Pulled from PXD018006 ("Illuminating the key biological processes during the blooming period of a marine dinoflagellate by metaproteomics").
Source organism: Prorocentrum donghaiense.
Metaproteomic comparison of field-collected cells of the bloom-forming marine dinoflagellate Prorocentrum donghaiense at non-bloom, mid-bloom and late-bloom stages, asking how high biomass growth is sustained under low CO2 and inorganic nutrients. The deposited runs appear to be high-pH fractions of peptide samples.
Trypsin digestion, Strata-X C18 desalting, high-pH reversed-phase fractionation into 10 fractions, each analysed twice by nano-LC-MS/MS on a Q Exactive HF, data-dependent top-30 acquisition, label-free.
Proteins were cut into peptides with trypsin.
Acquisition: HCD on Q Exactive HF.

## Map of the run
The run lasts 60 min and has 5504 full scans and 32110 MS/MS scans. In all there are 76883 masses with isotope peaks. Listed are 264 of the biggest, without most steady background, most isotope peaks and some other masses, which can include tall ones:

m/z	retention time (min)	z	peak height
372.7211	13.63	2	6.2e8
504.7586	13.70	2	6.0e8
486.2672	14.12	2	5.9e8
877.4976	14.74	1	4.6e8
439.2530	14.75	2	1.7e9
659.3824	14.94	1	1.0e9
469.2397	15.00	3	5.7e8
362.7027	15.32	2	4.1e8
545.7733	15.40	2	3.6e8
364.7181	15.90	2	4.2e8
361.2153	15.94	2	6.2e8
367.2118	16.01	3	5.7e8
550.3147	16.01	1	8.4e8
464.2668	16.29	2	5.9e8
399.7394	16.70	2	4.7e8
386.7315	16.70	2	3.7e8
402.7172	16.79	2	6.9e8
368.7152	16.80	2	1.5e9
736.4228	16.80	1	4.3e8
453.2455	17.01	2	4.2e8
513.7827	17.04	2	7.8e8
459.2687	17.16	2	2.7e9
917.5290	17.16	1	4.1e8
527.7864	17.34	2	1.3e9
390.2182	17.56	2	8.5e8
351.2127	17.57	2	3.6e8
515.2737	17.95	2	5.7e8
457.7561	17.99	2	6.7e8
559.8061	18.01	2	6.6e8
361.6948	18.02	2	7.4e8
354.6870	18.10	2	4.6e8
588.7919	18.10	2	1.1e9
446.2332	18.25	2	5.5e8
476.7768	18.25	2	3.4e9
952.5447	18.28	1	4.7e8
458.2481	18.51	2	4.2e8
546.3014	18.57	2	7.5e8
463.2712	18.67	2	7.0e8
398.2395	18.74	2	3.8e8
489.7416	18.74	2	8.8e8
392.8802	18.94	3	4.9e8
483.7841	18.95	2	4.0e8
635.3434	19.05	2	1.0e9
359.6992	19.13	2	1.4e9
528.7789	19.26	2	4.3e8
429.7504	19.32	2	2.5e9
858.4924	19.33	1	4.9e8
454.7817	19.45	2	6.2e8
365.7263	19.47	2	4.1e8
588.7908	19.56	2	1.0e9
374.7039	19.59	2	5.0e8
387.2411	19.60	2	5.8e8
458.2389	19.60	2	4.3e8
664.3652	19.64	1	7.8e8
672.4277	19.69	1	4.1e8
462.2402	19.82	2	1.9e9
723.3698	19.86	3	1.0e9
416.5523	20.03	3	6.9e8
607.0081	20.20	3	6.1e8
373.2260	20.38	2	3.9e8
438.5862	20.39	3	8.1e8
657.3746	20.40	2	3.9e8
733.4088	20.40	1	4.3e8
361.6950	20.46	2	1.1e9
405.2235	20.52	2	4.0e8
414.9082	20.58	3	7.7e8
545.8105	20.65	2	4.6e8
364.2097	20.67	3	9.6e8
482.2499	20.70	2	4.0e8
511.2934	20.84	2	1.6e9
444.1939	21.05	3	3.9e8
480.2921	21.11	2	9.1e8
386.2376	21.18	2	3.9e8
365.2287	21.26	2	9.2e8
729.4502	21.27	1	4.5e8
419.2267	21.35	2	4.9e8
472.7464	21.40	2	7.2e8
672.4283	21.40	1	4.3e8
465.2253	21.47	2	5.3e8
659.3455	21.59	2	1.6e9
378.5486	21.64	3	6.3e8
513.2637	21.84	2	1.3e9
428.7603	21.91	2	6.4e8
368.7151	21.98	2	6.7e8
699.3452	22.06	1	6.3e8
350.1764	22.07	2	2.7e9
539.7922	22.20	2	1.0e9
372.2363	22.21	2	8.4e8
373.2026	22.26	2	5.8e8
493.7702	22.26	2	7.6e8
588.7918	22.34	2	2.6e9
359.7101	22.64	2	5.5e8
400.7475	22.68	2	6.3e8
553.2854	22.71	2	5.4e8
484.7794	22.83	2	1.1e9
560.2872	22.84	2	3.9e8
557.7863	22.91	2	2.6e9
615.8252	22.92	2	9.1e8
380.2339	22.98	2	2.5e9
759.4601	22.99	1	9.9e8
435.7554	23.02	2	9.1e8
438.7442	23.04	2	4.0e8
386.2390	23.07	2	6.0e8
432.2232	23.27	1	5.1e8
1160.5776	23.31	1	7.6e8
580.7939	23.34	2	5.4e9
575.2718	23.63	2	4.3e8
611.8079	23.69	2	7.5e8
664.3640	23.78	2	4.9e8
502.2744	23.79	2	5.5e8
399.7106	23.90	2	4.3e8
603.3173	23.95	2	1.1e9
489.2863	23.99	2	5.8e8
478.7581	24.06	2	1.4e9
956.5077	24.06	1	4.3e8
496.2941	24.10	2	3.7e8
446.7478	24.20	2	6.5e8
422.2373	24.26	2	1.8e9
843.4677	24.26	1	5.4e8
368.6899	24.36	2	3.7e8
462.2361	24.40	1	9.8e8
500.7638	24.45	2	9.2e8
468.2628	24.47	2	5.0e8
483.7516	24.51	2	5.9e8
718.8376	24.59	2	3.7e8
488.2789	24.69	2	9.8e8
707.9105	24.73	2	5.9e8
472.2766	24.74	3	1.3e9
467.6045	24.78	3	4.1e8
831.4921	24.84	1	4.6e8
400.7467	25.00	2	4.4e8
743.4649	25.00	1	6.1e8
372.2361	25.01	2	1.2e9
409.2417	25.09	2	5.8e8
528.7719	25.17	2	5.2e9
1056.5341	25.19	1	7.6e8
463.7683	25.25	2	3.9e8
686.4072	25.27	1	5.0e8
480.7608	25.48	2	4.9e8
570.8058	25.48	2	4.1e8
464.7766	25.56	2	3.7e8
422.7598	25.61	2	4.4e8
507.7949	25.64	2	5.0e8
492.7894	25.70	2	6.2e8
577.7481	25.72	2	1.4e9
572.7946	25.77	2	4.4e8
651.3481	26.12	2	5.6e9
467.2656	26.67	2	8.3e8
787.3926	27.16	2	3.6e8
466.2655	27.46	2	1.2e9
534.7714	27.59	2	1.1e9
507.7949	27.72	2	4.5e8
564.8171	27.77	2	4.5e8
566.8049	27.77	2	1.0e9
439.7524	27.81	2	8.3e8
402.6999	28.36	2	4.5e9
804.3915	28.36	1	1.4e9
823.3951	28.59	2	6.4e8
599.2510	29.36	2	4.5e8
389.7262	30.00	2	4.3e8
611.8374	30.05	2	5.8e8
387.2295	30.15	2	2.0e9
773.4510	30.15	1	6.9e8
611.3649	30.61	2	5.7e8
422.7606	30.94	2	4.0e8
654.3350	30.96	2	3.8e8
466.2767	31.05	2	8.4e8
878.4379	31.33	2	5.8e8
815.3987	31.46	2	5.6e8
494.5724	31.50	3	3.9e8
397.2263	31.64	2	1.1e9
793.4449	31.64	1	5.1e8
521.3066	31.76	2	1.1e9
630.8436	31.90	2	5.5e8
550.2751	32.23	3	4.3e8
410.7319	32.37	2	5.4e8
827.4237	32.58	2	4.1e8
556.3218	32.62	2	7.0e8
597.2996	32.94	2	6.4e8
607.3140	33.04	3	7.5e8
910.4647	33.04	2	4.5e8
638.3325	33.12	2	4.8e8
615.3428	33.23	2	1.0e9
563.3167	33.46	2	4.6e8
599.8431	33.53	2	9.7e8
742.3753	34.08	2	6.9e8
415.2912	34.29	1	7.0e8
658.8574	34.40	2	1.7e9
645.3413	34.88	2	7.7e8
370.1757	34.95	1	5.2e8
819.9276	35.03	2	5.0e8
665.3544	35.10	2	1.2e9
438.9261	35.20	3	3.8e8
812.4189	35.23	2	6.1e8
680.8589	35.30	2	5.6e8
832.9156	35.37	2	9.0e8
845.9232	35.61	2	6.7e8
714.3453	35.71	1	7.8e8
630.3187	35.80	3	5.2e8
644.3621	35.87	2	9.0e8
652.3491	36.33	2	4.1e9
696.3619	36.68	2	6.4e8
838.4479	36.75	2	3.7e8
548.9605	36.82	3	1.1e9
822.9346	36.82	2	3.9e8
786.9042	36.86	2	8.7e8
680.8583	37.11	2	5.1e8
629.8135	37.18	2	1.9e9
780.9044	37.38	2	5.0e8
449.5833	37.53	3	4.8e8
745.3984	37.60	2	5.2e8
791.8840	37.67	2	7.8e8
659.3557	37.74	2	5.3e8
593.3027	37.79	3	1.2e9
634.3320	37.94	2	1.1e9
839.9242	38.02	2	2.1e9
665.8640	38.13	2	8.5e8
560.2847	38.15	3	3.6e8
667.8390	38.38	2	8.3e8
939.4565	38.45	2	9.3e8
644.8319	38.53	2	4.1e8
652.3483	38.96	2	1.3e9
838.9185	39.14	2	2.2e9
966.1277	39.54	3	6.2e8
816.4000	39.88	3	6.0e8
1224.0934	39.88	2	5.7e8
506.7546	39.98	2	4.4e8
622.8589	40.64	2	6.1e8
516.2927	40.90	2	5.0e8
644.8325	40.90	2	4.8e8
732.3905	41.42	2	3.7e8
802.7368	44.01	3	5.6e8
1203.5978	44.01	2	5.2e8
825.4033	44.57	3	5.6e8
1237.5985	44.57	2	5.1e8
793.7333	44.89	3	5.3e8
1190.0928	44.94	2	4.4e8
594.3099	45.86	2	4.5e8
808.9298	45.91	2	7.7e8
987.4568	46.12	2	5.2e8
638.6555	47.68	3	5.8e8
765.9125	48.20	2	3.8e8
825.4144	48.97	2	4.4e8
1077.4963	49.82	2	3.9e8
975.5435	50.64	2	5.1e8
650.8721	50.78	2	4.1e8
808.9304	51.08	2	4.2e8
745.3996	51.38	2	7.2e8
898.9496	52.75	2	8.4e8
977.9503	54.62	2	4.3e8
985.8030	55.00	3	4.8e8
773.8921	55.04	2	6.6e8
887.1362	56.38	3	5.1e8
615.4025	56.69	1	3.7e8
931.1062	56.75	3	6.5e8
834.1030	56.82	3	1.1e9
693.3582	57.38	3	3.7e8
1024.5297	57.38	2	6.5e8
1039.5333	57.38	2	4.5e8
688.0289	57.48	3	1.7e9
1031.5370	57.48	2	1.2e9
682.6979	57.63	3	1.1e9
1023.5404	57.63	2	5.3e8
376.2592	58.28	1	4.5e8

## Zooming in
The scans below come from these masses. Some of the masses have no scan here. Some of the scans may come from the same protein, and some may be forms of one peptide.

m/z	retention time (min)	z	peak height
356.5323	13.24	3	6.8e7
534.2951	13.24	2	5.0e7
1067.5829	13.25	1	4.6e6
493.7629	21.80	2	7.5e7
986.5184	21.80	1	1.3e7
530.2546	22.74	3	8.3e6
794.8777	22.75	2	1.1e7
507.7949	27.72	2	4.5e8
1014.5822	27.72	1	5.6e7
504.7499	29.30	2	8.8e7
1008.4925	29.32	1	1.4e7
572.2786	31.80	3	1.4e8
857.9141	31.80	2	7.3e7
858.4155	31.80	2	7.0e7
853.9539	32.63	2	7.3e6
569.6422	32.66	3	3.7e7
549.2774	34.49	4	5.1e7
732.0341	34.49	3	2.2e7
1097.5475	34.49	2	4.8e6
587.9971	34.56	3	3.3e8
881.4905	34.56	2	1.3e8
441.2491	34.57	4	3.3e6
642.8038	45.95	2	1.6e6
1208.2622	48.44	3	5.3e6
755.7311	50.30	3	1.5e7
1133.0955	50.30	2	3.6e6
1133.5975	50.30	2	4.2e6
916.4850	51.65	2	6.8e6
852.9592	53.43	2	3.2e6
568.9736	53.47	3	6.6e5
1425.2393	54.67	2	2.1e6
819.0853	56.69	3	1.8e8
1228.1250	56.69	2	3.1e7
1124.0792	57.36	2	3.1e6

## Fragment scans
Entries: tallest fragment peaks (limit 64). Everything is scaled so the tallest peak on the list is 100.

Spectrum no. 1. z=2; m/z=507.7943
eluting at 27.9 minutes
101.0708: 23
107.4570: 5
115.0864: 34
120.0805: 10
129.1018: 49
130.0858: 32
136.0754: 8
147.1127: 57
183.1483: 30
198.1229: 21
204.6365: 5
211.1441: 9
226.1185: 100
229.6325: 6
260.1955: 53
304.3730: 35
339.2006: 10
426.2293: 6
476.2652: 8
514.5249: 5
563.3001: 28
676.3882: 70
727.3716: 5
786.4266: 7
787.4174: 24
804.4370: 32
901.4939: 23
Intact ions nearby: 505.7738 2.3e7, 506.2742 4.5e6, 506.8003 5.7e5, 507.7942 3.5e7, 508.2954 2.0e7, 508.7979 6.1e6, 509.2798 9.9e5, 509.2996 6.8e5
Proposed sequence: IPQLSSELK
Confidence in the match: 99%
Next best: none found
Source protein: Uncharacterized protein (PCOR1329_LOCUS66433, A0ABN9WDR3, Prorocentrum cordatum)
Labelled peaks:
mz,ion
101.0708,immonium Q
129.1018,y1-H2O
130.0858,y1-NH3
147.1127,y1
183.1483,a2
198.1229,int. PQ-CO
211.1441,b2
226.1185,int. PQ
229.6325,y4-H2O 2+
260.1955,y2
339.2006,b3
426.2293,int. PQLS
476.2652,y4
563.3001,y5
676.3882,y6
786.4266,y7-H2O
787.4174,y7-NH3
804.4370,y7
901.4939,y8

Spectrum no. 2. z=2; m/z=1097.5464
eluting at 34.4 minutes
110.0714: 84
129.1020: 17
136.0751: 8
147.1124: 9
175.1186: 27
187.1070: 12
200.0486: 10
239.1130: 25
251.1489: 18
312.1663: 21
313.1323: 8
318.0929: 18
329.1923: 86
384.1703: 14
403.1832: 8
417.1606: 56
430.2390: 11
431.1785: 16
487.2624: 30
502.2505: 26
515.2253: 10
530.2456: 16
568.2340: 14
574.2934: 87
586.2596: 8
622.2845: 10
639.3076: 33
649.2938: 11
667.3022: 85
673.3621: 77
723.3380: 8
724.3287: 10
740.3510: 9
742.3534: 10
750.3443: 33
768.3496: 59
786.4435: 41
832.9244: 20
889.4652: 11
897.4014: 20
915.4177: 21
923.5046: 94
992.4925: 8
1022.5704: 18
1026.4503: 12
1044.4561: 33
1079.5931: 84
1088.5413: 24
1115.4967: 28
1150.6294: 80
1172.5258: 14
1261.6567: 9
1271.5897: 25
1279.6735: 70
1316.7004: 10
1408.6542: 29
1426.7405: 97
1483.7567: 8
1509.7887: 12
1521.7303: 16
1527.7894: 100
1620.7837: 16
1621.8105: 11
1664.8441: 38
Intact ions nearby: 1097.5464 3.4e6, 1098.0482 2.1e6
Proposed sequence: VSDDIHTFEAGVHIVSGTPGR
Confidence in the match: 99%
Next best: none found
Source protein: RNA helicase (PCOR1329_LOCUS45219, A0ABN9U884, Prorocentrum cordatum)
Labelled peaks:
mz,ion
110.0714,immonium H
175.1186,y1
187.1070,b2
239.1130,int. HT
251.1489,int. IH
312.1663,y3-NH3
318.0929,int. SDD
329.1923,y3
417.1606,b4
430.2390,y4
431.1785,int. SDDI
487.2624,y5
502.2505,a5
515.2253,int. HTFE
530.2456,b5
574.2934,y6
639.3076,a6
649.2938,b6-H2O
667.3022,b6
673.3621,y7
740.3510,a7
750.3443,b7-H2O
768.3496,b7
786.4435,y8
832.9244,y16 2+
889.4652,y17 2+
897.4014,b8-H2O
915.4177,b8
923.5046,y9
1022.5704,y10
1026.4503,b9-H2O
1044.4561,b9
1079.5931,y11
1088.5413,prec-H2O 2+
1115.4967,b10
1150.6294,y12
1172.5258,b11
1261.6567,y13-H2O
1271.5897,b12
1279.6735,y13
1408.6542,b13
1426.7405,y14
1509.7887,y15-H2O
1521.7303,b14
1527.7894,y15
1620.7837,b15
1664.8441,y16

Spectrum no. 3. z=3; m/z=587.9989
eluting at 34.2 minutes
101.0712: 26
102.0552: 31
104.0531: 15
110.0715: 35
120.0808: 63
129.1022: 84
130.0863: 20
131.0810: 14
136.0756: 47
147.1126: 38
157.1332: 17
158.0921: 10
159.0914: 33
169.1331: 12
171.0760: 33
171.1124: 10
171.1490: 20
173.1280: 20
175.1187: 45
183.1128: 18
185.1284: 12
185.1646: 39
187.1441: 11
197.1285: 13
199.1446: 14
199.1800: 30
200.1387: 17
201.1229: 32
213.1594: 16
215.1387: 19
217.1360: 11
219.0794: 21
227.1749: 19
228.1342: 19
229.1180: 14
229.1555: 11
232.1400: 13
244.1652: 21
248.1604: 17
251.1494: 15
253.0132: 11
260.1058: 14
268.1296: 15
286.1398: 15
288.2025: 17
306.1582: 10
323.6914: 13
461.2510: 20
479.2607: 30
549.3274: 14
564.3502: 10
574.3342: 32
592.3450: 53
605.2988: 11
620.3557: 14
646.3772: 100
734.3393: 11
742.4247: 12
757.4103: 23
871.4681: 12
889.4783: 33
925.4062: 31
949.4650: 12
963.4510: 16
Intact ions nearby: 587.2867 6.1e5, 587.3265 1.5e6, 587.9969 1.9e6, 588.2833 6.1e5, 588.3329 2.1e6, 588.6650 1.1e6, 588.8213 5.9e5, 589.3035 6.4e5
Proposed sequence: EVLHLPAEVQPSTLTK
Confidence in the match: 99%
Next best: none found
Source protein: Plectin/eS10 N-terminal domain-containing protein (PCOR1329_LOCUS82892, A0ABN9YB62, Prorocentrum cordatum)
Labelled peaks:
mz,ion
101.0712,immonium Q
102.0552,a1
110.0715,immonium H
129.1022,y1-H2O
130.0863,y1-NH3
147.1126,y1
201.1229,a2
229.1180,b2
248.1604,y2
268.1296,int. PST-H2O
286.1398,int. PST
323.6914,y6 2+
461.2510,b4-H2O
479.2607,b4
549.3274,y5
564.3502,a5
574.3342,b5-H2O
592.3450,b5
646.3772,y6
742.4247,b7-H2O
757.4103,y7-NH3
871.4681,b8-H2O
889.4783,b8

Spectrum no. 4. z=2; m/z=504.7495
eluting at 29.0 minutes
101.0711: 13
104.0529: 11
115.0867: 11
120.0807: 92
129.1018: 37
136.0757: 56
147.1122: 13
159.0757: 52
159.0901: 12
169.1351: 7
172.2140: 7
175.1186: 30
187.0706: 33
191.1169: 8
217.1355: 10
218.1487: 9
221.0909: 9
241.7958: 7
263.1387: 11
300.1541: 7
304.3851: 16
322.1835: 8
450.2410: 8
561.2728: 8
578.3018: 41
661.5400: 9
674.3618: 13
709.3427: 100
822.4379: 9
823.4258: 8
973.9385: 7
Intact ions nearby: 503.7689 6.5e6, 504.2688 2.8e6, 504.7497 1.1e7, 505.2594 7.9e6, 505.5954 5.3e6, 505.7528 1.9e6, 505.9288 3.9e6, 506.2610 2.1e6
Proposed sequence: DAIMQQFR
Confidence in the match: 99%
Next best: none found
Source protein: RNA helicase (PCOR1329_LOCUS45219, A0ABN9U884, Prorocentrum cordatum)
Labelled peaks:
mz,ion
101.0711,immonium Q
104.0529,immonium M
120.0807,immonium F
159.0757,a2
175.1186,y1
187.0706,b2
300.1541,b3
322.1835,y2
450.2410,y3
561.2728,y4-NH3
578.3018,y4
709.3427,y5

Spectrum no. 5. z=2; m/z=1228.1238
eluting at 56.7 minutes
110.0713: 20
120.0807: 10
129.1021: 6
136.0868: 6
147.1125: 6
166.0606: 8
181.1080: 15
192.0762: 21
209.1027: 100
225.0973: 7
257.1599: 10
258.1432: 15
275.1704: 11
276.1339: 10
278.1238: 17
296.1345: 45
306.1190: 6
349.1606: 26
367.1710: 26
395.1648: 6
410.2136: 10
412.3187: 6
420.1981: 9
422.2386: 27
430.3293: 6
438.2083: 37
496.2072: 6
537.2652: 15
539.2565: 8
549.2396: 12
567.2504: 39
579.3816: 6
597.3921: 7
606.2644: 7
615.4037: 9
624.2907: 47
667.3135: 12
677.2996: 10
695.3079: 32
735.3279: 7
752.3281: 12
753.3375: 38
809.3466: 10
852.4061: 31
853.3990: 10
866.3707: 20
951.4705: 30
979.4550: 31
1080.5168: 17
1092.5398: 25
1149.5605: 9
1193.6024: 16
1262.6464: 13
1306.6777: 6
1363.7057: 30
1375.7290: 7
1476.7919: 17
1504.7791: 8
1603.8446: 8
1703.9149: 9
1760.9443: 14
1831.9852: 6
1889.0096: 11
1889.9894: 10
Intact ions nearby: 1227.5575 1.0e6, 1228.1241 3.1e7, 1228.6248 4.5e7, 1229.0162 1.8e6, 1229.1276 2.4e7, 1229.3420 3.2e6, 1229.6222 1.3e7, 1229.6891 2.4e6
Proposed sequence: AHSAAEGAGGGIIGLLEVVESDFQK
Confidence in the match: 99%
Next best: none found
Source protein: Uncharacterized protein (PCOR1329_LOCUS34869, A0ABN9T2S8, Prorocentrum cordatum)
Labelled peaks:
mz,ion
110.0713,immonium H
120.0807,immonium F
129.1021,y1-H2O
147.1125,y1
181.1080,a2
209.1027,b2
225.0973,int. HS
257.1599,y2-H2O
258.1432,y2-NH3
275.1704,y2
276.1339,int. FQ
278.1238,b3-H2O
296.1345,b3
349.1606,b4-H2O
367.1710,b4
410.2136,a5
420.1981,b5-H2O
422.2386,y3
438.2083,b5
537.2652,y4
539.2565,a6
549.2396,b6-H2O
567.2504,b6
606.2644,b7-H2O
624.2907,y5
667.3135,a8
677.2996,b8-H2O
695.3079,b8
735.3279,y6-H2O
752.3281,b9
753.3375,y6
809.3466,b10
852.4061,y7
866.3707,b11
951.4705,y8
979.4550,b12
1080.5168,y9
1092.5398,b13
1149.5605,b14
1193.6024,y10
1262.6464,b15
1306.6777,y11
1363.7057,y12
1375.7290,b16
1476.7919,y13
1504.7791,b17
1603.8446,b18
1703.9149,y16
1760.9443,y17
1889.0096,y19

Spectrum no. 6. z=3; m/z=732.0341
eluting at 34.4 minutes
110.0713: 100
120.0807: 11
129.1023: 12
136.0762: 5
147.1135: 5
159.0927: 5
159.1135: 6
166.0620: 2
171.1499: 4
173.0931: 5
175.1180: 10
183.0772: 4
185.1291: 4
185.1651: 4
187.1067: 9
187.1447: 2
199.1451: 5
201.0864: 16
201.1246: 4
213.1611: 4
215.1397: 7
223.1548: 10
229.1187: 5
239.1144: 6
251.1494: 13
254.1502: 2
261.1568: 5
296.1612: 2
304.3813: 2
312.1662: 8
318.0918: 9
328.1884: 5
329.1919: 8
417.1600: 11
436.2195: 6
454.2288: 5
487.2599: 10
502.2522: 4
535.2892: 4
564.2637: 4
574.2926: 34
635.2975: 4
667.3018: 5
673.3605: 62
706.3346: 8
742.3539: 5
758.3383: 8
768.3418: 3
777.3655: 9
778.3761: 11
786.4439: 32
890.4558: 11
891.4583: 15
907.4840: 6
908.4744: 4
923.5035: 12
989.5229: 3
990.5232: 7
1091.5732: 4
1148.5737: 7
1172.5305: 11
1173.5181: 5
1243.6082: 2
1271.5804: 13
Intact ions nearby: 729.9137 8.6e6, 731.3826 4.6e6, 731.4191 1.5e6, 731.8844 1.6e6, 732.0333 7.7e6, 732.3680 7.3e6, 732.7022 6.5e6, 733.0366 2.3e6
The same neutral mass as scan 2, in a different charge state and at about the same time. The peaks in common include scan 2's b12, y1, y3, y5, y6, y7, y8 and y9.
Proposed sequence: VSDDIHTFEAGVHIVSGTPGR
Confidence in the match: 99%
Next best: none found
Source protein: RNA helicase (PCOR1329_LOCUS45219, A0ABN9U884, Prorocentrum cordatum)
Labelled peaks:
mz,ion
110.0713,immonium H
120.0807,immonium F
159.1135,a2
173.0931,int. EA-CO
175.1180,y1
183.0772,int. EA-H2O
185.1651,int. IV-CO
187.1067,b2
201.0864,int. EA
201.1246,int. DI-CO
213.1611,int. IV
223.1548,int. IH-CO
229.1187,int. DI
239.1144,int. HT
251.1494,int. IH
312.1662,y3-NH3
318.0918,int. SDD
329.1919,y3
417.1600,b4
487.2599,y5
574.2926,y6
667.3018,b6
673.3605,y7
768.3418,b7
786.4439,y8
923.5035,y9
1271.5804,b12

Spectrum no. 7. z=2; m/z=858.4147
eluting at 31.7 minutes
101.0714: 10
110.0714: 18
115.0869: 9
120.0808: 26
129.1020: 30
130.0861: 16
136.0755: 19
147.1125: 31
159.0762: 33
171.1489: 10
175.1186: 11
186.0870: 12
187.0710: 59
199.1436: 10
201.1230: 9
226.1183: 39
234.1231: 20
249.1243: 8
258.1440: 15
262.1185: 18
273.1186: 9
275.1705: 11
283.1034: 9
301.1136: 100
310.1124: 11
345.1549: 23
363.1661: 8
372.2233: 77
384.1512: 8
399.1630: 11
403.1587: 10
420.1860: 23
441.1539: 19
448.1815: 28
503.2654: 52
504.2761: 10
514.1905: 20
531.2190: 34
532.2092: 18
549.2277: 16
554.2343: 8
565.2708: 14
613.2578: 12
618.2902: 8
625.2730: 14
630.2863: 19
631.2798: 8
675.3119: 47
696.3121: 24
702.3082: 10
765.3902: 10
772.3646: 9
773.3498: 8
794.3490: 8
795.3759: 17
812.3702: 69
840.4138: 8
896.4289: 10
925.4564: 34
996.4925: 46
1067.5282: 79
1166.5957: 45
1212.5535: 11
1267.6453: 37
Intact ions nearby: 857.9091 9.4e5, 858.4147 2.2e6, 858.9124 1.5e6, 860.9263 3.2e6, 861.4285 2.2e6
Proposed sequence: DANFTVAAIHGDMPQK via the M+1 peak
Confidence in the match: 99%
Next best: none found
Source protein: RNA helicase (PCOR1329_LOCUS45219, A0ABN9U884, Prorocentrum cordatum)
Labelled peaks:
mz,ion
101.0714,immonium Q
110.0714,immonium H
120.0808,immonium F
129.1020,y1-H2O
130.0861,y1-NH3
147.1125,y1
159.0762,a2
186.0870,int. AN
187.0710,b2
201.1230,int. TV
226.1183,int. PQ
234.1231,int. NF-CO
249.1243,int. FT
258.1440,y2-NH3
262.1185,int. NF
273.1186,a3
275.1705,y2
283.1034,b3-H2O
301.1136,b3
310.1124,int. HGD
345.1549,int. NFT-H2O
363.1661,int. NFT
372.2233,y3
420.1860,a4
441.1539,int. HGDM
448.1815,b4
503.2654,y4
531.2190,b5-H2O
549.2277,b5
618.2902,y5
630.2863,b6-H2O
675.3119,y6
702.3082,b7-NH3
772.3646,b8-H2O
773.3498,b8-NH3
812.3702,y7
925.4564,y8
996.4925,y9
1067.5282,y10
1166.5957,y11
1212.5535,b12
1267.6453,y12

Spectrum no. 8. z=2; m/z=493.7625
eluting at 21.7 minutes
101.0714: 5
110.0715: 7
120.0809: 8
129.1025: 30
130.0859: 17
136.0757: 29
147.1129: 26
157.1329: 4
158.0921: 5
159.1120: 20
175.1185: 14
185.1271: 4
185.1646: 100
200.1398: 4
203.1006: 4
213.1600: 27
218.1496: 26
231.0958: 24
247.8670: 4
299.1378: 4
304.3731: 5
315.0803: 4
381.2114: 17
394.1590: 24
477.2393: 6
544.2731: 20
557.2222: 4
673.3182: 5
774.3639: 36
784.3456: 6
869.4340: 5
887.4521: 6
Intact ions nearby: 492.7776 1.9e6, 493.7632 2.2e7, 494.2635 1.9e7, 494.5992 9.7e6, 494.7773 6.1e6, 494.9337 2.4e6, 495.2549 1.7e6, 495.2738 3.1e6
Proposed sequence: VLTEYYAK
Confidence in the match: 99%
Next best: none found
Source protein: Uncharacterized protein (PCOR1329_LOCUS34869, A0ABN9T2S8, Prorocentrum cordatum)
Labelled peaks:
mz,ion
129.1025,y1-H2O
130.0859,y1-NH3
136.0757,immonium Y
147.1129,y1
185.1646,a2
200.1398,y2-H2O
203.1006,int. TE-CO
213.1600,b2
218.1496,y2
231.0958,int. TE
381.2114,y3
394.1590,int. TEY
544.2731,y4
557.2222,int. TEYY
673.3182,y5
774.3639,y6
869.4340,y7-H2O
887.4521,y7

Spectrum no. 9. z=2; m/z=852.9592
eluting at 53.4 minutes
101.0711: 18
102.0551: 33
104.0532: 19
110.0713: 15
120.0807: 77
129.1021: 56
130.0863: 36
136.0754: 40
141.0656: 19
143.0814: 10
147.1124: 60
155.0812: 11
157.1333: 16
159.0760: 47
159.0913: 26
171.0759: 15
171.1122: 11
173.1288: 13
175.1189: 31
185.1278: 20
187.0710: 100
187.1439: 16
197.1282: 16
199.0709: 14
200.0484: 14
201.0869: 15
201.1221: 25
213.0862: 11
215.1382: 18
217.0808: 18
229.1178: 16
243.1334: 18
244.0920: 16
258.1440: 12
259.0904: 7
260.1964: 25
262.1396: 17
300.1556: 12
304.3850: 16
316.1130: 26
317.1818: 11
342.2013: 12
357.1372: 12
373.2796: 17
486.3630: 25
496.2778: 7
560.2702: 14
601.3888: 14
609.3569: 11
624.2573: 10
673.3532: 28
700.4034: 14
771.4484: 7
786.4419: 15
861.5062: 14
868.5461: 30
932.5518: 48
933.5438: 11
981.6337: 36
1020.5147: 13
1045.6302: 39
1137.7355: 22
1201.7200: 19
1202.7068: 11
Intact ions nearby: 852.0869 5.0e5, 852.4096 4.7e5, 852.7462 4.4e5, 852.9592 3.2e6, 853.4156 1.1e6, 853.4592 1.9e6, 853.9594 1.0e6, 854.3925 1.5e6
Proposed sequence: GQ[Deamidated]ESTGVIAM[Oxidation]IDLLIK
Confidence in the match: 98%
Next best: none found
Source protein: Uncharacterized protein (PCOR1329_LOCUS66433, A0ABN9WDR3, Prorocentrum cordatum)
Labelled peaks:
mz,ion
102.0551,immonium E
104.0532,immonium M
129.1021,y1-H2O
130.0863,y1-NH3
147.1124,y1
159.0760,a2
187.0710,b2
258.1440,int. TGV
260.1964,y2
316.1130,b3
342.2013,int. IDL
373.2796,y3
486.3630,y4
601.3888,y5
861.5062,y7
868.5461,y8-CH4SO
932.5518,y8
981.6337,y9-CH4SO
1045.6302,y9
1201.7200,y11

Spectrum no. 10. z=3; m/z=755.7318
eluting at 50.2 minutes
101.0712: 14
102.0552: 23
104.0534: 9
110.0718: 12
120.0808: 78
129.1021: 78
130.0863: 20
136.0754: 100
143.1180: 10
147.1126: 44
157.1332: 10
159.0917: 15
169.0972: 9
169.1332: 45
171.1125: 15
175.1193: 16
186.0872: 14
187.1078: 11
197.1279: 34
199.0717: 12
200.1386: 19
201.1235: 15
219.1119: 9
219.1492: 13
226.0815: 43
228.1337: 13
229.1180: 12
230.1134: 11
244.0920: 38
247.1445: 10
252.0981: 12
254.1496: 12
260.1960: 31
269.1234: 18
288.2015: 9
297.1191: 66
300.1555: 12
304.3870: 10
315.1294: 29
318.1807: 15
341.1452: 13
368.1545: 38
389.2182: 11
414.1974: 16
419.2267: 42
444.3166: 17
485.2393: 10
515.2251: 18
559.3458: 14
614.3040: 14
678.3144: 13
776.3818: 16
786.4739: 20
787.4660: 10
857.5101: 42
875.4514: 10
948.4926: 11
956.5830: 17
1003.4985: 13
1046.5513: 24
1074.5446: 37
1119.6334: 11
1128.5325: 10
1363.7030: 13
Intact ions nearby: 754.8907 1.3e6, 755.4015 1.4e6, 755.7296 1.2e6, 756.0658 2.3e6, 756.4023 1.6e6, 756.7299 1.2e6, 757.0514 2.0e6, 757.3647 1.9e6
Proposed sequence: ENAAFVAAKDEYVANIDAILK
Confidence in the match: 99%
Next best: none found
Source protein: Uncharacterized protein (PCOR1329_LOCUS66433, A0ABN9WDR3, Prorocentrum cordatum)
Labelled peaks:
mz,ion
102.0552,a1
120.0808,immonium F
129.1021,y1-H2O
130.0863,y1-NH3
136.0754,immonium Y
143.1180,int. VA-CO
147.1126,y1
171.1125,int. VA
186.0872,int. NA
200.1386,int. AK
201.1235,int. ID-CO
219.1119,int. AF
219.1492,int. FV-CO
226.0815,b2-H2O
228.1337,int. NI
229.1180,int. ID
244.0920,b2
247.1445,int. FV
260.1960,y2
297.1191,b3-H2O
300.1555,int. IDA
315.1294,b3
318.1807,int. AFV
368.1545,b4-H2O
389.2182,int. AAFV
414.1974,int. ANID
444.3166,y4
515.2251,b5-H2O
559.3458,y5
614.3040,b6-H2O
786.4739,y7
857.5101,y8
956.5830,y9
1003.4985,b19 2+
1119.6334,y10
1128.5325,b11-H2O
1363.7030,y12

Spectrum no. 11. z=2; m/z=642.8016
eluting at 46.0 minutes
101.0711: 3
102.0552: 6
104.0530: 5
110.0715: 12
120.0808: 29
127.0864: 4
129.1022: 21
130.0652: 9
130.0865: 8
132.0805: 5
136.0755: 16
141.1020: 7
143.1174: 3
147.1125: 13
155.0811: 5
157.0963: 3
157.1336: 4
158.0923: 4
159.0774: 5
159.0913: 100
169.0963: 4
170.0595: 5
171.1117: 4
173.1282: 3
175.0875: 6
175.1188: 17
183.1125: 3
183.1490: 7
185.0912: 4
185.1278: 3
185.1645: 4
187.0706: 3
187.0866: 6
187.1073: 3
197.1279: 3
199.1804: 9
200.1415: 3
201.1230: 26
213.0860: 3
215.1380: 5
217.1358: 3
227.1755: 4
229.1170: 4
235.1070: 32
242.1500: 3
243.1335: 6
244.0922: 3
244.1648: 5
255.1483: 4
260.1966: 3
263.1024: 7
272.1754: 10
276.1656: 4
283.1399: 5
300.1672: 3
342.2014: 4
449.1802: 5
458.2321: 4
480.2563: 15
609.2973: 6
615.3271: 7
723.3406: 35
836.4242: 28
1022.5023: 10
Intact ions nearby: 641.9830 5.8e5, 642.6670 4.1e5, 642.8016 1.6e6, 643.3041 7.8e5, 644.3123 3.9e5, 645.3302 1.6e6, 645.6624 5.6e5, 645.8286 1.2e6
Proposed sequence: DFWLNEGFTR
Confidence in the match: 99%
Next best: none found
Source protein: Peptidase M1 leukotriene A4 hydrolase/aminopeptidase C-terminal domain-containing protein (PCOR1329_LOCUS67969, A0ABN9WJI1, Prorocentrum cordatum)
Labelled peaks:
mz,ion
102.0552,immonium E
120.0808,immonium F
158.0923,y1-NH3
159.0774,int. EG-CO
159.0913,immonium W
175.1188,y1
187.0706,int. EG
235.1070,a2
244.0922,int. NE
263.1024,b2
272.1754,int. WL-CO
276.1656,y2
300.1672,int. WL
449.1802,b3
480.2563,y4
609.2973,y5
723.3406,y6
836.4242,y7
1022.5023,y8

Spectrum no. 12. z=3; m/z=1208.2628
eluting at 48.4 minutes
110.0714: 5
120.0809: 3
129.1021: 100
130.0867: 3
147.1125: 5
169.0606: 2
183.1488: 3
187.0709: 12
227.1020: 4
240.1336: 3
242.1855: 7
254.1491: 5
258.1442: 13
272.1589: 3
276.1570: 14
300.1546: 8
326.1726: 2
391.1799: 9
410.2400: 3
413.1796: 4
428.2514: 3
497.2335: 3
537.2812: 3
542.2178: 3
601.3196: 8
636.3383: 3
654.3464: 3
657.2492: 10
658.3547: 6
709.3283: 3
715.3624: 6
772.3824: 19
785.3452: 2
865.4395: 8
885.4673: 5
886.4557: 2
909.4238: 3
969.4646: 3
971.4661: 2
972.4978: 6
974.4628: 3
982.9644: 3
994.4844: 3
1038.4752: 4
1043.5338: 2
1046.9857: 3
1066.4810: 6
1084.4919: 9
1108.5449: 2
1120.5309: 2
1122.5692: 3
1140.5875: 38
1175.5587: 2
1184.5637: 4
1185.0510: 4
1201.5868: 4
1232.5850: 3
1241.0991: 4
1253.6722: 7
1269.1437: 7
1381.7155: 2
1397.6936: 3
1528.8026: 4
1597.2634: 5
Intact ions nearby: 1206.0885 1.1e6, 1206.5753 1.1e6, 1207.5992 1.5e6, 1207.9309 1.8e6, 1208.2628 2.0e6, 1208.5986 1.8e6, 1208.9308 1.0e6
Proposed sequence: EGIKPEWEDPTNATGGHFQFQLPASLGGGPIDEK
Confidence in the match: 90%
Next best: none found
Source protein: a variant or close relative of Uncharacterized protein (PCOR1329_LOCUS83446, A0ABN9Y8D1, Prorocentrum cordatum)
Labelled peaks:
mz,ion
110.0714,immonium H
120.0809,immonium F
129.1021,y1-H2O
130.0867,y1-NH3
147.1125,y1
169.0606,b2-H2O
187.0709,b2
227.1020,int. PE
242.1855,int. IK
254.1491,b5-H2O 2+
258.1442,y2-H2O
272.1589,a3
276.1570,y2
300.1546,b3
326.1726,int. PID
391.1799,y3
410.2400,b4-H2O
413.1796,int. PEW
428.2514,b4
601.3196,y5
636.3383,b6-H2O
654.3464,b6
657.2492,int. PEWED
715.3624,y7
772.3824,y8
885.4673,y9
969.4646,b8
972.4978,y10
1043.5338,y11
1066.4810,b9-H2O
1084.4919,b9
1122.5692,y12-H2O
1140.5875,y12
1253.6722,y13
1528.8026,y15

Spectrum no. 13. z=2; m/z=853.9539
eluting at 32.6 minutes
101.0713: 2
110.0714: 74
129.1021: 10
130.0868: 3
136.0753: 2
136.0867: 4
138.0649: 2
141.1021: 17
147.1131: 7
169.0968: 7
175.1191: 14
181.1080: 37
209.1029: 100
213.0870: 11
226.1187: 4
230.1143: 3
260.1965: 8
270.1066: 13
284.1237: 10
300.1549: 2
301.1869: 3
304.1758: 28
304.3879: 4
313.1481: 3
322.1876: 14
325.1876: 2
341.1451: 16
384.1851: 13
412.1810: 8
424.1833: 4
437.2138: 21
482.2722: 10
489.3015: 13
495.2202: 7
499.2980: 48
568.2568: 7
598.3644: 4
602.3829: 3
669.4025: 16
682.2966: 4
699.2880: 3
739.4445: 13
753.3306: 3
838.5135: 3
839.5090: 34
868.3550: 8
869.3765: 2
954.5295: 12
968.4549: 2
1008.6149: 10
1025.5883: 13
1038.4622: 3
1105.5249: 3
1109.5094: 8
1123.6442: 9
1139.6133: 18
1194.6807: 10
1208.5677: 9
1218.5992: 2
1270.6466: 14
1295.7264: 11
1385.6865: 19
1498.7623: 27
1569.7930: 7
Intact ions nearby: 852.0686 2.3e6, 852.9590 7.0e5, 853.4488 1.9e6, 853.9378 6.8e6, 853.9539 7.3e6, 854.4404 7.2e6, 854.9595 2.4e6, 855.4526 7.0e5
Proposed sequence: APDGATADGLVHITQIK
Confidence in the match: 99%
Next best: none found
Source protein: S1 motif domain-containing protein (PCOR1329_LOCUS15456, A0ABN9QXA7, Prorocentrum cordatum)
Labelled peaks:
mz,ion
101.0713,immonium Q
110.0714,immonium H
129.1021,y1-H2O
130.0868,y1-NH3
141.1021,a2
147.1131,y1
169.0968,b2
230.1143,int. GAT
260.1965,y2
270.1066,int. PDG
284.1237,b3
313.1481,a4
341.1451,b4
384.1851,a5
412.1810,b5
489.3015,y4
495.2202,b6-H2O
602.3829,y5
699.2880,b8
739.4445,y6
838.5135,y7
1008.6149,y9
1105.5249,b12
1123.6442,y10
1194.6807,y11
1218.5992,b13
1295.7264,y12

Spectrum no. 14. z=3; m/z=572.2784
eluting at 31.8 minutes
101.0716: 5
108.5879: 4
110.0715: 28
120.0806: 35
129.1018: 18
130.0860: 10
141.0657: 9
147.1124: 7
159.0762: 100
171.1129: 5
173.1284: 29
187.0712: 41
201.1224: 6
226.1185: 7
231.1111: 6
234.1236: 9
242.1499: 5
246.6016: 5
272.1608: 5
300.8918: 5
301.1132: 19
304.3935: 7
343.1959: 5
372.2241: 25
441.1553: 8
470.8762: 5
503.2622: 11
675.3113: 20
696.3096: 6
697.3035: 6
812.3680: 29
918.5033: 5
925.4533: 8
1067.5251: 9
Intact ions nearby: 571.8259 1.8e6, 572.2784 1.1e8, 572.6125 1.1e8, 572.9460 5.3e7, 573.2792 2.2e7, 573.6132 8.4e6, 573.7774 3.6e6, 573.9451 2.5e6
Proposed sequence: DANFTVAAIHGDMPQK
Confidence in the match: 99%
Next best: none found
Source protein: RNA helicase (PCOR1329_LOCUS45219, A0ABN9U884, Prorocentrum cordatum)
Labelled peaks:
mz,ion
101.0716,immonium Q
110.0715,immonium H
120.0806,immonium F
129.1018,y1-H2O
130.0860,y1-NH3
147.1124,y1
159.0762,a2
171.1129,int. VA
173.1284,int. TV-CO
187.0712,b2
201.1224,int. TV
226.1185,int. PQ
242.1499,int. VAA
272.1608,int. TVA
301.1132,b3
343.1959,int. TVAA
372.2241,y3
441.1553,int. HGDM
503.2622,y4
675.3113,y6
812.3680,y7
925.4533,y8
1067.5251,y10

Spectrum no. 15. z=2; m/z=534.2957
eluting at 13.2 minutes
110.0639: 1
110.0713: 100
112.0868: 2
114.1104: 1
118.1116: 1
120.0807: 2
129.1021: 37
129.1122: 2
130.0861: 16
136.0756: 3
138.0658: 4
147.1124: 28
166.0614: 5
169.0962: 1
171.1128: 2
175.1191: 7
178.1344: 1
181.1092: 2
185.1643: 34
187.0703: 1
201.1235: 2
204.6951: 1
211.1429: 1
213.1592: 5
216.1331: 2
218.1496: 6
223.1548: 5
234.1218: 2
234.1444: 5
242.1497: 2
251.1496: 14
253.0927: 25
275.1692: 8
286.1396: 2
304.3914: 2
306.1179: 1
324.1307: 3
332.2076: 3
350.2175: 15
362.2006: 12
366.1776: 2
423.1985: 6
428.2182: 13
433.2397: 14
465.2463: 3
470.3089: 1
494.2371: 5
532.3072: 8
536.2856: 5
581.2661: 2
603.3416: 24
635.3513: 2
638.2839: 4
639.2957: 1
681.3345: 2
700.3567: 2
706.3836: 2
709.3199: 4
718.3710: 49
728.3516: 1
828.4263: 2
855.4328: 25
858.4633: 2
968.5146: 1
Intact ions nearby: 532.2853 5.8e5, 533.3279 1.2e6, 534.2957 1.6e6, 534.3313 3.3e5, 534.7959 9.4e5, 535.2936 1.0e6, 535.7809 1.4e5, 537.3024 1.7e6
Proposed sequence: VLHDAVASGAK
Confidence in the match: 99%
Next best: none found
Source protein: Uncharacterized protein (PCOR1329_LOCUS39480, A0ABN9TJC8, Prorocentrum cordatum)
Labelled peaks:
mz,ion
110.0713,immonium H
129.1021,y1-H2O
130.0861,y1-NH3
147.1124,y1
171.1128,int. AV
185.1643,a2
187.0703,int. DA
201.1235,y2-NH3
213.1592,b2
218.1496,y2
223.1548,int. LH-CO
242.1497,int. AVA
251.1496,int. LH
253.0927,int. HD
275.1692,y3
286.1396,int. DAV
324.1307,int. HDA
332.2076,b3-H2O
350.2175,b3
362.2006,y4
366.1776,int. LHD
423.1985,int. HDAV
428.2182,y9 2+
433.2397,y5
465.2463,b4
532.3072,y6
536.2856,b5
603.3416,y7
635.3513,b6
700.3567,y8-H2O
706.3836,b7
718.3710,y8
855.4328,y9
968.5146,y10

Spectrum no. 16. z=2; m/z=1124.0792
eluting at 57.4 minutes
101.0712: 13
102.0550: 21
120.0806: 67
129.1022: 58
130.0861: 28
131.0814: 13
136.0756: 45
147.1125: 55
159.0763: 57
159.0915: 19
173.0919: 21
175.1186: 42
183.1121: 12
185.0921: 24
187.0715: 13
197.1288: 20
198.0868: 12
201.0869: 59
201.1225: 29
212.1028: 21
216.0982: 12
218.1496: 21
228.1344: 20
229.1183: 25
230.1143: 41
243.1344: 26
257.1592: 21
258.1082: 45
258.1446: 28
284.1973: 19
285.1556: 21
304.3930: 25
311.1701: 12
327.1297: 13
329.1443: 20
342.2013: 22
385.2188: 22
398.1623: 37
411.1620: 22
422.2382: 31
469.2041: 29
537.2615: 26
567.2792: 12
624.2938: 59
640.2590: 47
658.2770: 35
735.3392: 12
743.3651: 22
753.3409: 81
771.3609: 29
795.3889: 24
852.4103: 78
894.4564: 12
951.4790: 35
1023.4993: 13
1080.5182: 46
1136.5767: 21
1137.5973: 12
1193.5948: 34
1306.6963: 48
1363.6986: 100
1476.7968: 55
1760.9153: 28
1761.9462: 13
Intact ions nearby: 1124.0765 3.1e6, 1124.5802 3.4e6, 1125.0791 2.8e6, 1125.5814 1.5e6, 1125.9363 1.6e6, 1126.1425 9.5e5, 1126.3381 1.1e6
Relative to scan 5, the neutral mass is about 208.09 Da lighter. Recurring here: that scan's y7, y8, y9, y10, y11, y12, y13 and y17. Moved by the same mass: that scan's b4 to 159.0763 (b2 here), b5 to 230.1143 (b3 here), b11 to 658.2770 (b9 here), b12 to 771.3609 (b10 here).
Proposed sequence: SAAEGAGGGIIGLLEVVESDFQK
Confidence in the match: 99%
Next best: none found
Source protein: Uncharacterized protein (PCOR1329_LOCUS34869, A0ABN9T2S8, Prorocentrum cordatum)
Labelled peaks:
mz,ion
101.0712,immonium Q
102.0550,immonium E
120.0806,immonium F
129.1022,y1-H2O
130.0861,y1-NH3
131.0814,a2
147.1125,y1
159.0763,b2
173.0919,int. AE-CO
187.0715,int. EG
201.0869,int. AE
201.1225,int. EV-CO
212.1028,b3-H2O
228.1344,int. GGI
229.1183,int. EV
230.1143,b3
243.1344,int. LE
257.1592,y2-H2O
258.1082,int. AEG
258.1446,y2-NH3
284.1973,int. GII
285.1556,int. GGGI
329.1443,int. AAEG
342.2013,int. LEV
398.1623,b5-H2O
422.2382,y3
469.2041,b6-H2O
537.2615,y4
624.2938,y5
640.2590,b9-H2O
658.2770,b9
735.3392,y6-H2O
743.3651,a10
753.3409,y6
771.3609,b10
852.4103,y7
951.4790,y8
1080.5182,y9
1193.5948,y10
1306.6963,y11
1363.6986,y12
1476.7968,y13
1760.9153,y17

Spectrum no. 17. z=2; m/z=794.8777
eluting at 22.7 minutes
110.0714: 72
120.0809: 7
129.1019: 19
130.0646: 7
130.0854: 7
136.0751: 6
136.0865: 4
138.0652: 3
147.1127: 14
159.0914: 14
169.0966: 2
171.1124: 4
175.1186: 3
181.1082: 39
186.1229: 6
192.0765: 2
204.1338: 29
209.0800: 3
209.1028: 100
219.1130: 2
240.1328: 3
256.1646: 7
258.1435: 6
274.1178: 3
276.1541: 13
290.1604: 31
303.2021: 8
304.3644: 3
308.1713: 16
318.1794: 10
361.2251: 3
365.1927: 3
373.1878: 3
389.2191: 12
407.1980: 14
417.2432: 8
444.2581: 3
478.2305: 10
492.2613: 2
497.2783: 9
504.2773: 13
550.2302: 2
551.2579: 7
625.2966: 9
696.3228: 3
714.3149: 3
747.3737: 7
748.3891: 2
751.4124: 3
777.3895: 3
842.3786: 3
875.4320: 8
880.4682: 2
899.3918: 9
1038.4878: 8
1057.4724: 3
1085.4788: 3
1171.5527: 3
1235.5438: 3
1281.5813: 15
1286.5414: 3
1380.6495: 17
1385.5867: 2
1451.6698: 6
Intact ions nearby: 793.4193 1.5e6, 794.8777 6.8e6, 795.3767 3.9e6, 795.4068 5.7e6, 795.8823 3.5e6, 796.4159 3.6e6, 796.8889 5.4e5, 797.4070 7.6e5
Proposed sequence: HAVGGEYGAGWSNVGK
Confidence in the match: 99%
Next best: none found
Source protein: Uncharacterized protein (PCOR1329_LOCUS39480, A0ABN9TJC8, Prorocentrum cordatum)
Labelled peaks:
mz,ion
110.0714,immonium H
129.1019,y1-H2O
130.0854,y1-NH3
136.0751,immonium Y
147.1127,y1
159.0914,immonium W
171.1124,int. AV
181.1082,a2
186.1229,y2-H2O
204.1338,y2
209.1028,b2
274.1178,int. WS
290.1604,b3-H2O
303.2021,y3
308.1713,b3
365.1927,b4
417.2432,y4
504.2773,y5
551.2579,b6
714.3149,b7
747.3737,y7
842.3786,b9
875.4320,y9
899.3918,b10
1038.4878,y10
1085.4788,b11
1281.5813,y13
1286.5414,b13
1380.6495,y14
1451.6698,y15

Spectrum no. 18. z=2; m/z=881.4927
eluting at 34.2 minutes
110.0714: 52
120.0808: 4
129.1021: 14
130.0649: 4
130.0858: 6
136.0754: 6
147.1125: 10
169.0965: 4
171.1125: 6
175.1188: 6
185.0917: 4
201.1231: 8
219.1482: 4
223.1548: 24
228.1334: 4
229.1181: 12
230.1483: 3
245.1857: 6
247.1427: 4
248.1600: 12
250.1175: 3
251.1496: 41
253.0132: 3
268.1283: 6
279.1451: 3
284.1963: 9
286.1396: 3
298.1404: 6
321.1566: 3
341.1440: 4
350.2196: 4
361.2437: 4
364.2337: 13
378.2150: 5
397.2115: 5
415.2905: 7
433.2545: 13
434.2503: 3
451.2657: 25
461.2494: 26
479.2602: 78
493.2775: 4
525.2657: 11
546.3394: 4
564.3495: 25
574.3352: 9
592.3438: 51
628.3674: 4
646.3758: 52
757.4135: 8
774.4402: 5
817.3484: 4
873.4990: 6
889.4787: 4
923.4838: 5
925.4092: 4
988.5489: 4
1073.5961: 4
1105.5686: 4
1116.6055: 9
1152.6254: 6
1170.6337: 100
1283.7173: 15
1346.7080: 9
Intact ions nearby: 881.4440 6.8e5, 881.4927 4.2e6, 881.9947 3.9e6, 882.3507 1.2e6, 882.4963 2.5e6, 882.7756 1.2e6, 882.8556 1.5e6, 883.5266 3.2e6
Same neutral mass as scan 3, at another charge and at about the same time. Shared peaks include that scan's b2, b4, b5, b8, y1, y2 and y6.
Proposed sequence: EVLHLPAEVQPSTLTK
Confidence in the match: 99%
Next best: none found
Source protein: Plectin/eS10 N-terminal domain-containing protein (PCOR1329_LOCUS82892, A0ABN9YB62, Prorocentrum cordatum)
Labelled peaks:
mz,ion
110.0714,immonium H
129.1021,y1-H2O
130.0858,y1-NH3
147.1125,y1
169.0965,int. PA
185.0917,int. PS
201.1231,a2
223.1548,int. LH-CO
228.1334,int. VQ
229.1181,b2
230.1483,y2-H2O
248.1600,y2
251.1496,int. LH
268.1283,int. PST-H2O
286.1396,int. PST
298.1404,int. PAE
350.2196,int. VLH
361.2437,y3
364.2337,int. LHL
451.2657,a4
461.2494,b4-H2O
479.2602,b4
525.2657,int. PAEVQ
564.3495,a5
574.3352,b5-H2O
592.3438,b5
628.3674,y6-H2O
646.3758,y6
757.4135,y7-NH3
774.4402,y7
873.4990,y8
889.4787,b8
988.5489,b9
1116.6055,b10
1152.6254,y11-H2O
1170.6337,y11
1283.7173,y12

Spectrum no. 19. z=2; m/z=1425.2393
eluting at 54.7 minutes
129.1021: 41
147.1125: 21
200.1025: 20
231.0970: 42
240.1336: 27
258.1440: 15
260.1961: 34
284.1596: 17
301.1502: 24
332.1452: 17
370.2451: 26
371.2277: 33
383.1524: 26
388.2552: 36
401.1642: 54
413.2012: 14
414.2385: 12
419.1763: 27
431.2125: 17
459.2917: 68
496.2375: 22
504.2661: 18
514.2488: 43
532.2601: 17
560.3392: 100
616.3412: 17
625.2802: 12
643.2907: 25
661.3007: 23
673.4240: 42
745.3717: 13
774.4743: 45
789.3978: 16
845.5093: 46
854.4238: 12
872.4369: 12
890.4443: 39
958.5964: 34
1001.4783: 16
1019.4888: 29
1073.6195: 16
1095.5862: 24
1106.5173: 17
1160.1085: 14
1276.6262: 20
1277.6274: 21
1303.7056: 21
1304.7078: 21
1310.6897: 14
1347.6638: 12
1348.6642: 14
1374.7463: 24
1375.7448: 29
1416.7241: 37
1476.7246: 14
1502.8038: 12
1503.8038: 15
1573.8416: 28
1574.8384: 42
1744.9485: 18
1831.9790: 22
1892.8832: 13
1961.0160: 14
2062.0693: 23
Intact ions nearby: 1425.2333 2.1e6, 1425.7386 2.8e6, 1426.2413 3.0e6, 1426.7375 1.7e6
Proposed sequence: TETSIEKTESGIAQAKED[Methyl]IATLTASIK
Confidence in the match: 35%
Next best: TETSIEKTESGIAQAKE[Methyl]DIATLTASIK, 30%; TETSIEKTESGIAQAK[Methyl]EDIATLTASIK, 20%
Source protein: Uncharacterized protein (PCOR1329_LOCUS66433, A0ABN9WDR3, Prorocentrum cordatum)
Labelled peaks under the best match:
mz,ion
129.1021,y1-H2O
147.1125,y1
231.0970,b2
240.1336,int. SGI-H2O
258.1440,int. SGI
260.1961,y2
332.1452,b3
371.2277,int. IEK
401.1642,b4-H2O
419.1763,b4
431.2125,int. ETSI
504.2661,a5
514.2488,b5-H2O
532.2601,b5
643.2907,b6-H2O
661.3007,b6
789.3978,b7
872.4369,b8-H2O
890.4443,b8
1001.4783,b9-H2O
1019.4888,b9
1106.5173,b10
1276.6262,b12
1277.6274,b12 13C
1347.6638,b13
1348.6642,b13 13C

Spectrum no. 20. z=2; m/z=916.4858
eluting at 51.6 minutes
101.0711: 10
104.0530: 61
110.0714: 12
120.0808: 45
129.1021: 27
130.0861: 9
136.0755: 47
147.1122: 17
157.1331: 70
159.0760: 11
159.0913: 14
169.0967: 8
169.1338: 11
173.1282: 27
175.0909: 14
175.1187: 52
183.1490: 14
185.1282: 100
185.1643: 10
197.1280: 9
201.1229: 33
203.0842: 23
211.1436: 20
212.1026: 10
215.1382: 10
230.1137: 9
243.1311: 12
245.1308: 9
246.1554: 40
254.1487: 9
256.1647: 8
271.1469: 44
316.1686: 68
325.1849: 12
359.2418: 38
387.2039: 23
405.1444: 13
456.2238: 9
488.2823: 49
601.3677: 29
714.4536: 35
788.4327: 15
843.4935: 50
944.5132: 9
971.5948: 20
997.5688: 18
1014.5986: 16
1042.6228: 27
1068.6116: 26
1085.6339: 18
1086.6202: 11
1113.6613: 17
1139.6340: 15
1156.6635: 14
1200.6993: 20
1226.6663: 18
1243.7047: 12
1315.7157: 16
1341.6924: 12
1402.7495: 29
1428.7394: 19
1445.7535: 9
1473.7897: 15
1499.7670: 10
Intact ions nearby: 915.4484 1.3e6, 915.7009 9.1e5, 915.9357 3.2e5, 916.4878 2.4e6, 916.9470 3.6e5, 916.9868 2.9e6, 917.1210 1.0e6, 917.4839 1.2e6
Proposed sequence: ALMASDSAAK[Carbamyl]ELLEIAR
Confidence in the match: 90%
Next best: none found
Source protein: Uncharacterized protein (PCOR1329_LOCUS66433, A0ABN9WDR3, Prorocentrum cordatum)
Labelled peaks:
mz,ion
104.0530,immonium M
157.1331,a2
159.0760,int. AS
175.0909,int. MA-CO
175.1187,y1
185.1282,b2
203.0842,int. MA
212.1026,int. SAA-H2O
230.1137,int. SAA
245.1308,int. LM
246.1554,y2
316.1686,b3
359.2418,y3
387.2039,b4
405.1444,int. MASD
456.2238,b5-H2O
488.2823,y4
601.3677,y5
714.4536,y6
843.4935,y7
997.5688,y8-NH3
1014.5986,y8
1068.6116,y9-NH3
1085.6339,y9
1139.6340,y10-NH3
1156.6635,y10
1226.6663,y11-NH3
1243.7047,y11
1341.6924,y12-NH3
1428.7394,y13-NH3
1445.7535,y13
1499.7670,y14-NH3

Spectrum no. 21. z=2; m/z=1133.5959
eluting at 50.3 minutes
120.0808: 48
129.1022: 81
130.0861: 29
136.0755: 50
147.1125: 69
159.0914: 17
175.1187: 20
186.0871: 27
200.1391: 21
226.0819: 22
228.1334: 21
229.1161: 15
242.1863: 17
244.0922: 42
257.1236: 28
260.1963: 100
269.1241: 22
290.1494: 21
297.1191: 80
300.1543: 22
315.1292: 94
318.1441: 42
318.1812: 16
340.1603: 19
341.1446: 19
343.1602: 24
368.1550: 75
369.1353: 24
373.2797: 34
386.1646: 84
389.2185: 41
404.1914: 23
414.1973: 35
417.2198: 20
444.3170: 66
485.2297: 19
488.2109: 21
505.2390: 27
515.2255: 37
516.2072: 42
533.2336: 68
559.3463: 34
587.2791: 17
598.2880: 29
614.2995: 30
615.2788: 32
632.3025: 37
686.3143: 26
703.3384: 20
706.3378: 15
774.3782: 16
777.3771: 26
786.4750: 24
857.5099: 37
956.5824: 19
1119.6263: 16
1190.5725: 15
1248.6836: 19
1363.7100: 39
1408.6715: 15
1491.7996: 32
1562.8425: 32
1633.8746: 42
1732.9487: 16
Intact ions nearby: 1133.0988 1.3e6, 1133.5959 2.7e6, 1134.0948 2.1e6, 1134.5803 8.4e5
Proposed sequence: ENAAFVAAKDEYVANIDAILK via the M+1 peak
Confidence in the match: 99%
Next best: none found
Source protein: Uncharacterized protein (PCOR1329_LOCUS66433, A0ABN9WDR3, Prorocentrum cordatum)
Labelled peaks:
mz,ion
120.0808,immonium F
129.1022,y1-H2O
130.0861,y1-NH3
136.0755,immonium Y
147.1125,y1
186.0871,int. NA
200.1391,int. AK
226.0819,b2-H2O
228.1334,int. NI
229.1161,int. ID
242.1863,y2-H2O
244.0922,b2
257.1236,int. NAA
260.1963,y2
290.1494,int. AAF
297.1191,b3-H2O
300.1543,int. IDA
315.1292,b3
318.1812,int. AFV
343.1602,int. NID
368.1550,b4-H2O
369.1353,b4-NH3
373.2797,y3
386.1646,b4
389.2185,int. AAFV
404.1914,int. NAAF
414.1973,int. ANID
444.3170,y4
505.2390,a5
515.2255,b5-H2O
516.2072,b5-NH3
533.2336,b5
559.3463,y5
614.2995,b6-H2O
615.2788,b6-NH3
632.3025,b6
686.3143,b7-NH3
703.3384,b7
774.3782,b8
786.4750,y7
857.5099,y8
956.5824,y9
1119.6263,y10
1248.6836,y11
1363.7100,y12
1408.6715,b13
1491.7996,y13
1562.8425,y14
1633.8746,y15
1732.9487,y16

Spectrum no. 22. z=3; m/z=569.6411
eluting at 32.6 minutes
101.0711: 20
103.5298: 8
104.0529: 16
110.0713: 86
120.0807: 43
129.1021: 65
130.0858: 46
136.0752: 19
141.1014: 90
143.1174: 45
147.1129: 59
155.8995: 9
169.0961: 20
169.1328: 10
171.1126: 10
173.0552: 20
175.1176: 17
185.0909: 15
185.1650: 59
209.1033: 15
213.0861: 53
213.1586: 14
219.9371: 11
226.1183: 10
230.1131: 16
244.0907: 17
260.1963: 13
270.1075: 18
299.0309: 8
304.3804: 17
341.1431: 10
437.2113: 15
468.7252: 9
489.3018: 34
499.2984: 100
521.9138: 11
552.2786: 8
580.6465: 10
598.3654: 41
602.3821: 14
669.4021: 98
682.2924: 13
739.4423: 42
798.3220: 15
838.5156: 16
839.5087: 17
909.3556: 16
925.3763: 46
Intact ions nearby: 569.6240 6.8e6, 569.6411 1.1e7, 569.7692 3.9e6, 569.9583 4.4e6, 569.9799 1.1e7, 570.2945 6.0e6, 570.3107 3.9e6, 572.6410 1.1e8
The same neutral mass as scan 13, in a different charge state and at about the same time. Recurring here: scan 13's b2, b4, y1, y2, y4, y5, y6 and y7.
Proposed sequence: APDGATADGLVHITQIK
Confidence in the match: 99%
Next best: none found
Source protein: S1 motif domain-containing protein (PCOR1329_LOCUS15456, A0ABN9QXA7, Prorocentrum cordatum)
Labelled peaks:
mz,ion
101.0711,immonium Q
110.0713,immonium H
129.1021,y1-H2O
130.0858,y1-NH3
141.1014,a2
147.1129,y1
169.0961,b2
230.1131,int. GAT
244.0907,int. DGA
260.1963,y2
270.1075,int. PDG
341.1431,b4
489.3018,y4
602.3821,y5
739.4423,y6
838.5156,y7

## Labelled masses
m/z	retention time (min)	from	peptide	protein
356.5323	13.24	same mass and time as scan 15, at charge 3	VLHDAVASGAK	Uncharacterized protein (A0ABN9TJC8)
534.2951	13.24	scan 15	VLHDAVASGAK	Uncharacterized protein (A0ABN9TJC8)
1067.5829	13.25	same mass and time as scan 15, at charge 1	VLHDAVASGAK	Uncharacterized protein (A0ABN9TJC8)
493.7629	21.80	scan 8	VLTEYYAK	Uncharacterized protein (A0ABN9T2S8)
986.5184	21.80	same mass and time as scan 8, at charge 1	VLTEYYAK	Uncharacterized protein (A0ABN9T2S8)
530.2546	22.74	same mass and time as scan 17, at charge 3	HAVGGEYGAGWSNVGK	Uncharacterized protein (A0ABN9TJC8)
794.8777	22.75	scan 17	HAVGGEYGAGWSNVGK	Uncharacterized protein (A0ABN9TJC8)
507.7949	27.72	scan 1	IPQLSSELK	Uncharacterized protein (A0ABN9WDR3)
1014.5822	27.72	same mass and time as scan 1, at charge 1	IPQLSSELK	Uncharacterized protein (A0ABN9WDR3)
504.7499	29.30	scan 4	DAIMQQFR	RNA helicase (A0ABN9U884)
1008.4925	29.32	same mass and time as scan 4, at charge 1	DAIMQQFR	RNA helicase (A0ABN9U884)
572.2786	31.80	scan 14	DANFTVAAIHGDMPQK	RNA helicase (A0ABN9U884)
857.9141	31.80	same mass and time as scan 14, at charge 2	DANFTVAAIHGDMPQK	RNA helicase (A0ABN9U884)
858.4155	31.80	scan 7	DANFTVAAIHGDMPQK via the M+1 peak	RNA helicase (A0ABN9U884)
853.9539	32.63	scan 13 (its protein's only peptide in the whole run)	APDGATADGLVHITQIK	S1 motif domain-containing protein (A0ABN9QXA7) (rests on one peptide)
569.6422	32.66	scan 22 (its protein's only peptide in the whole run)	APDGATADGLVHITQIK	S1 motif domain-containing protein (A0ABN9QXA7) (rests on one peptide)
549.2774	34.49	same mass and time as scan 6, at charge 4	VSDDIHTFEAGVHIVSGTPGR	RNA helicase (A0ABN9U884)
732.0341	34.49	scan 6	VSDDIHTFEAGVHIVSGTPGR	RNA helicase (A0ABN9U884)
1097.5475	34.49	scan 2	VSDDIHTFEAGVHIVSGTPGR	RNA helicase (A0ABN9U884)
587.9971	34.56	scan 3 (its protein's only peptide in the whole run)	EVLHLPAEVQPSTLTK	Plectin/eS10 N-terminal domain-containing protein (A0ABN9YB62) (rests on one peptide)
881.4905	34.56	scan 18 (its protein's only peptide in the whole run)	EVLHLPAEVQPSTLTK	Plectin/eS10 N-terminal domain-containing protein (A0ABN9YB62) (rests on one peptide)
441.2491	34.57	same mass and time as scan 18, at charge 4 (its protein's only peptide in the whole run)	EVLHLPAEVQPSTLTK	Plectin/eS10 N-terminal domain-containing protein (A0ABN9YB62) (rests on one peptide)
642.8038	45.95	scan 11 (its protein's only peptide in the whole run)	DFWLNEGFTR	Peptidase M1 leukotriene A4 hydrolase/aminopeptidase C-terminal domain-containing protein (A0ABN9WJI1) (rests on one peptide)
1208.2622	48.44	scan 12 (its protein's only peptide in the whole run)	EGIKPEWEDPTNATGGHFQFQLPASLGGGPIDEK	a variant or close relative of Uncharacterized protein (A0ABN9Y8D1) (rests on one peptide)
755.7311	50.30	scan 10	ENAAFVAAKDEYVANIDAILK	Uncharacterized protein (A0ABN9WDR3)
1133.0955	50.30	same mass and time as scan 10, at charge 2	ENAAFVAAKDEYVANIDAILK	Uncharacterized protein (A0ABN9WDR3)
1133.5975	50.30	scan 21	ENAAFVAAKDEYVANIDAILK via the M+1 peak	Uncharacterized protein (A0ABN9WDR3)
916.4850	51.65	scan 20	ALMASDSAAK[Carbamyl]ELLEIAR	Uncharacterized protein (A0ABN9WDR3)
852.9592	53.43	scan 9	GQ[Deamidated]ESTGVIAM[Oxidation]IDLLIK	Uncharacterized protein (A0ABN9WDR3)
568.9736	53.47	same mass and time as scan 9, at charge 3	GQ[Deamidated]ESTGVIAM[Oxidation]IDLLIK	Uncharacterized protein (A0ABN9WDR3)
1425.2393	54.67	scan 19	TETSIEKTESGIAQAKED[Methyl]IATLTASIK (site uncertain)	Uncharacterized protein (A0ABN9WDR3)
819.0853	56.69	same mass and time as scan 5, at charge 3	AHSAAEGAGGGIIGLLEVVESDFQK	Uncharacterized protein (A0ABN9T2S8)
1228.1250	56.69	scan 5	AHSAAEGAGGGIIGLLEVVESDFQK	Uncharacterized protein (A0ABN9T2S8)
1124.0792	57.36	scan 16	SAAEGAGGGIIGLLEVVESDFQK	Uncharacterized protein (A0ABN9T2S8)

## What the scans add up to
- Scans 1, 9, 10, 19, 20 and 21: 5 peptides of Uncharacterized protein (PCOR1329_LOCUS66433, A0ABN9WDR3, Prorocentrum cordatum). These scans cover residues 78-86, 123-143, 439-465, 487-503 and 601-616 of its 744 residues.
- Scans 2, 4, 6, 7 and 14: 3 peptides of RNA helicase (PCOR1329_LOCUS45219, A0ABN9U884, Prorocentrum cordatum). These scans cover residues 131-151, 284-299 and 302-309 of its 319 residues.
- Scans 5, 8 and 16: 3 peptides of Uncharacterized protein (PCOR1329_LOCUS34869, A0ABN9T2S8, Prorocentrum cordatum). These scans cover residues 60-67 and 71-95 of its 223 residues.
- Scans 15 and 17: 2 peptides of Uncharacterized protein (PCOR1329_LOCUS39480, A0ABN9TJC8, Prorocentrum cordatum). These scans cover residues 60-70 and 135-150 of its 175 residues.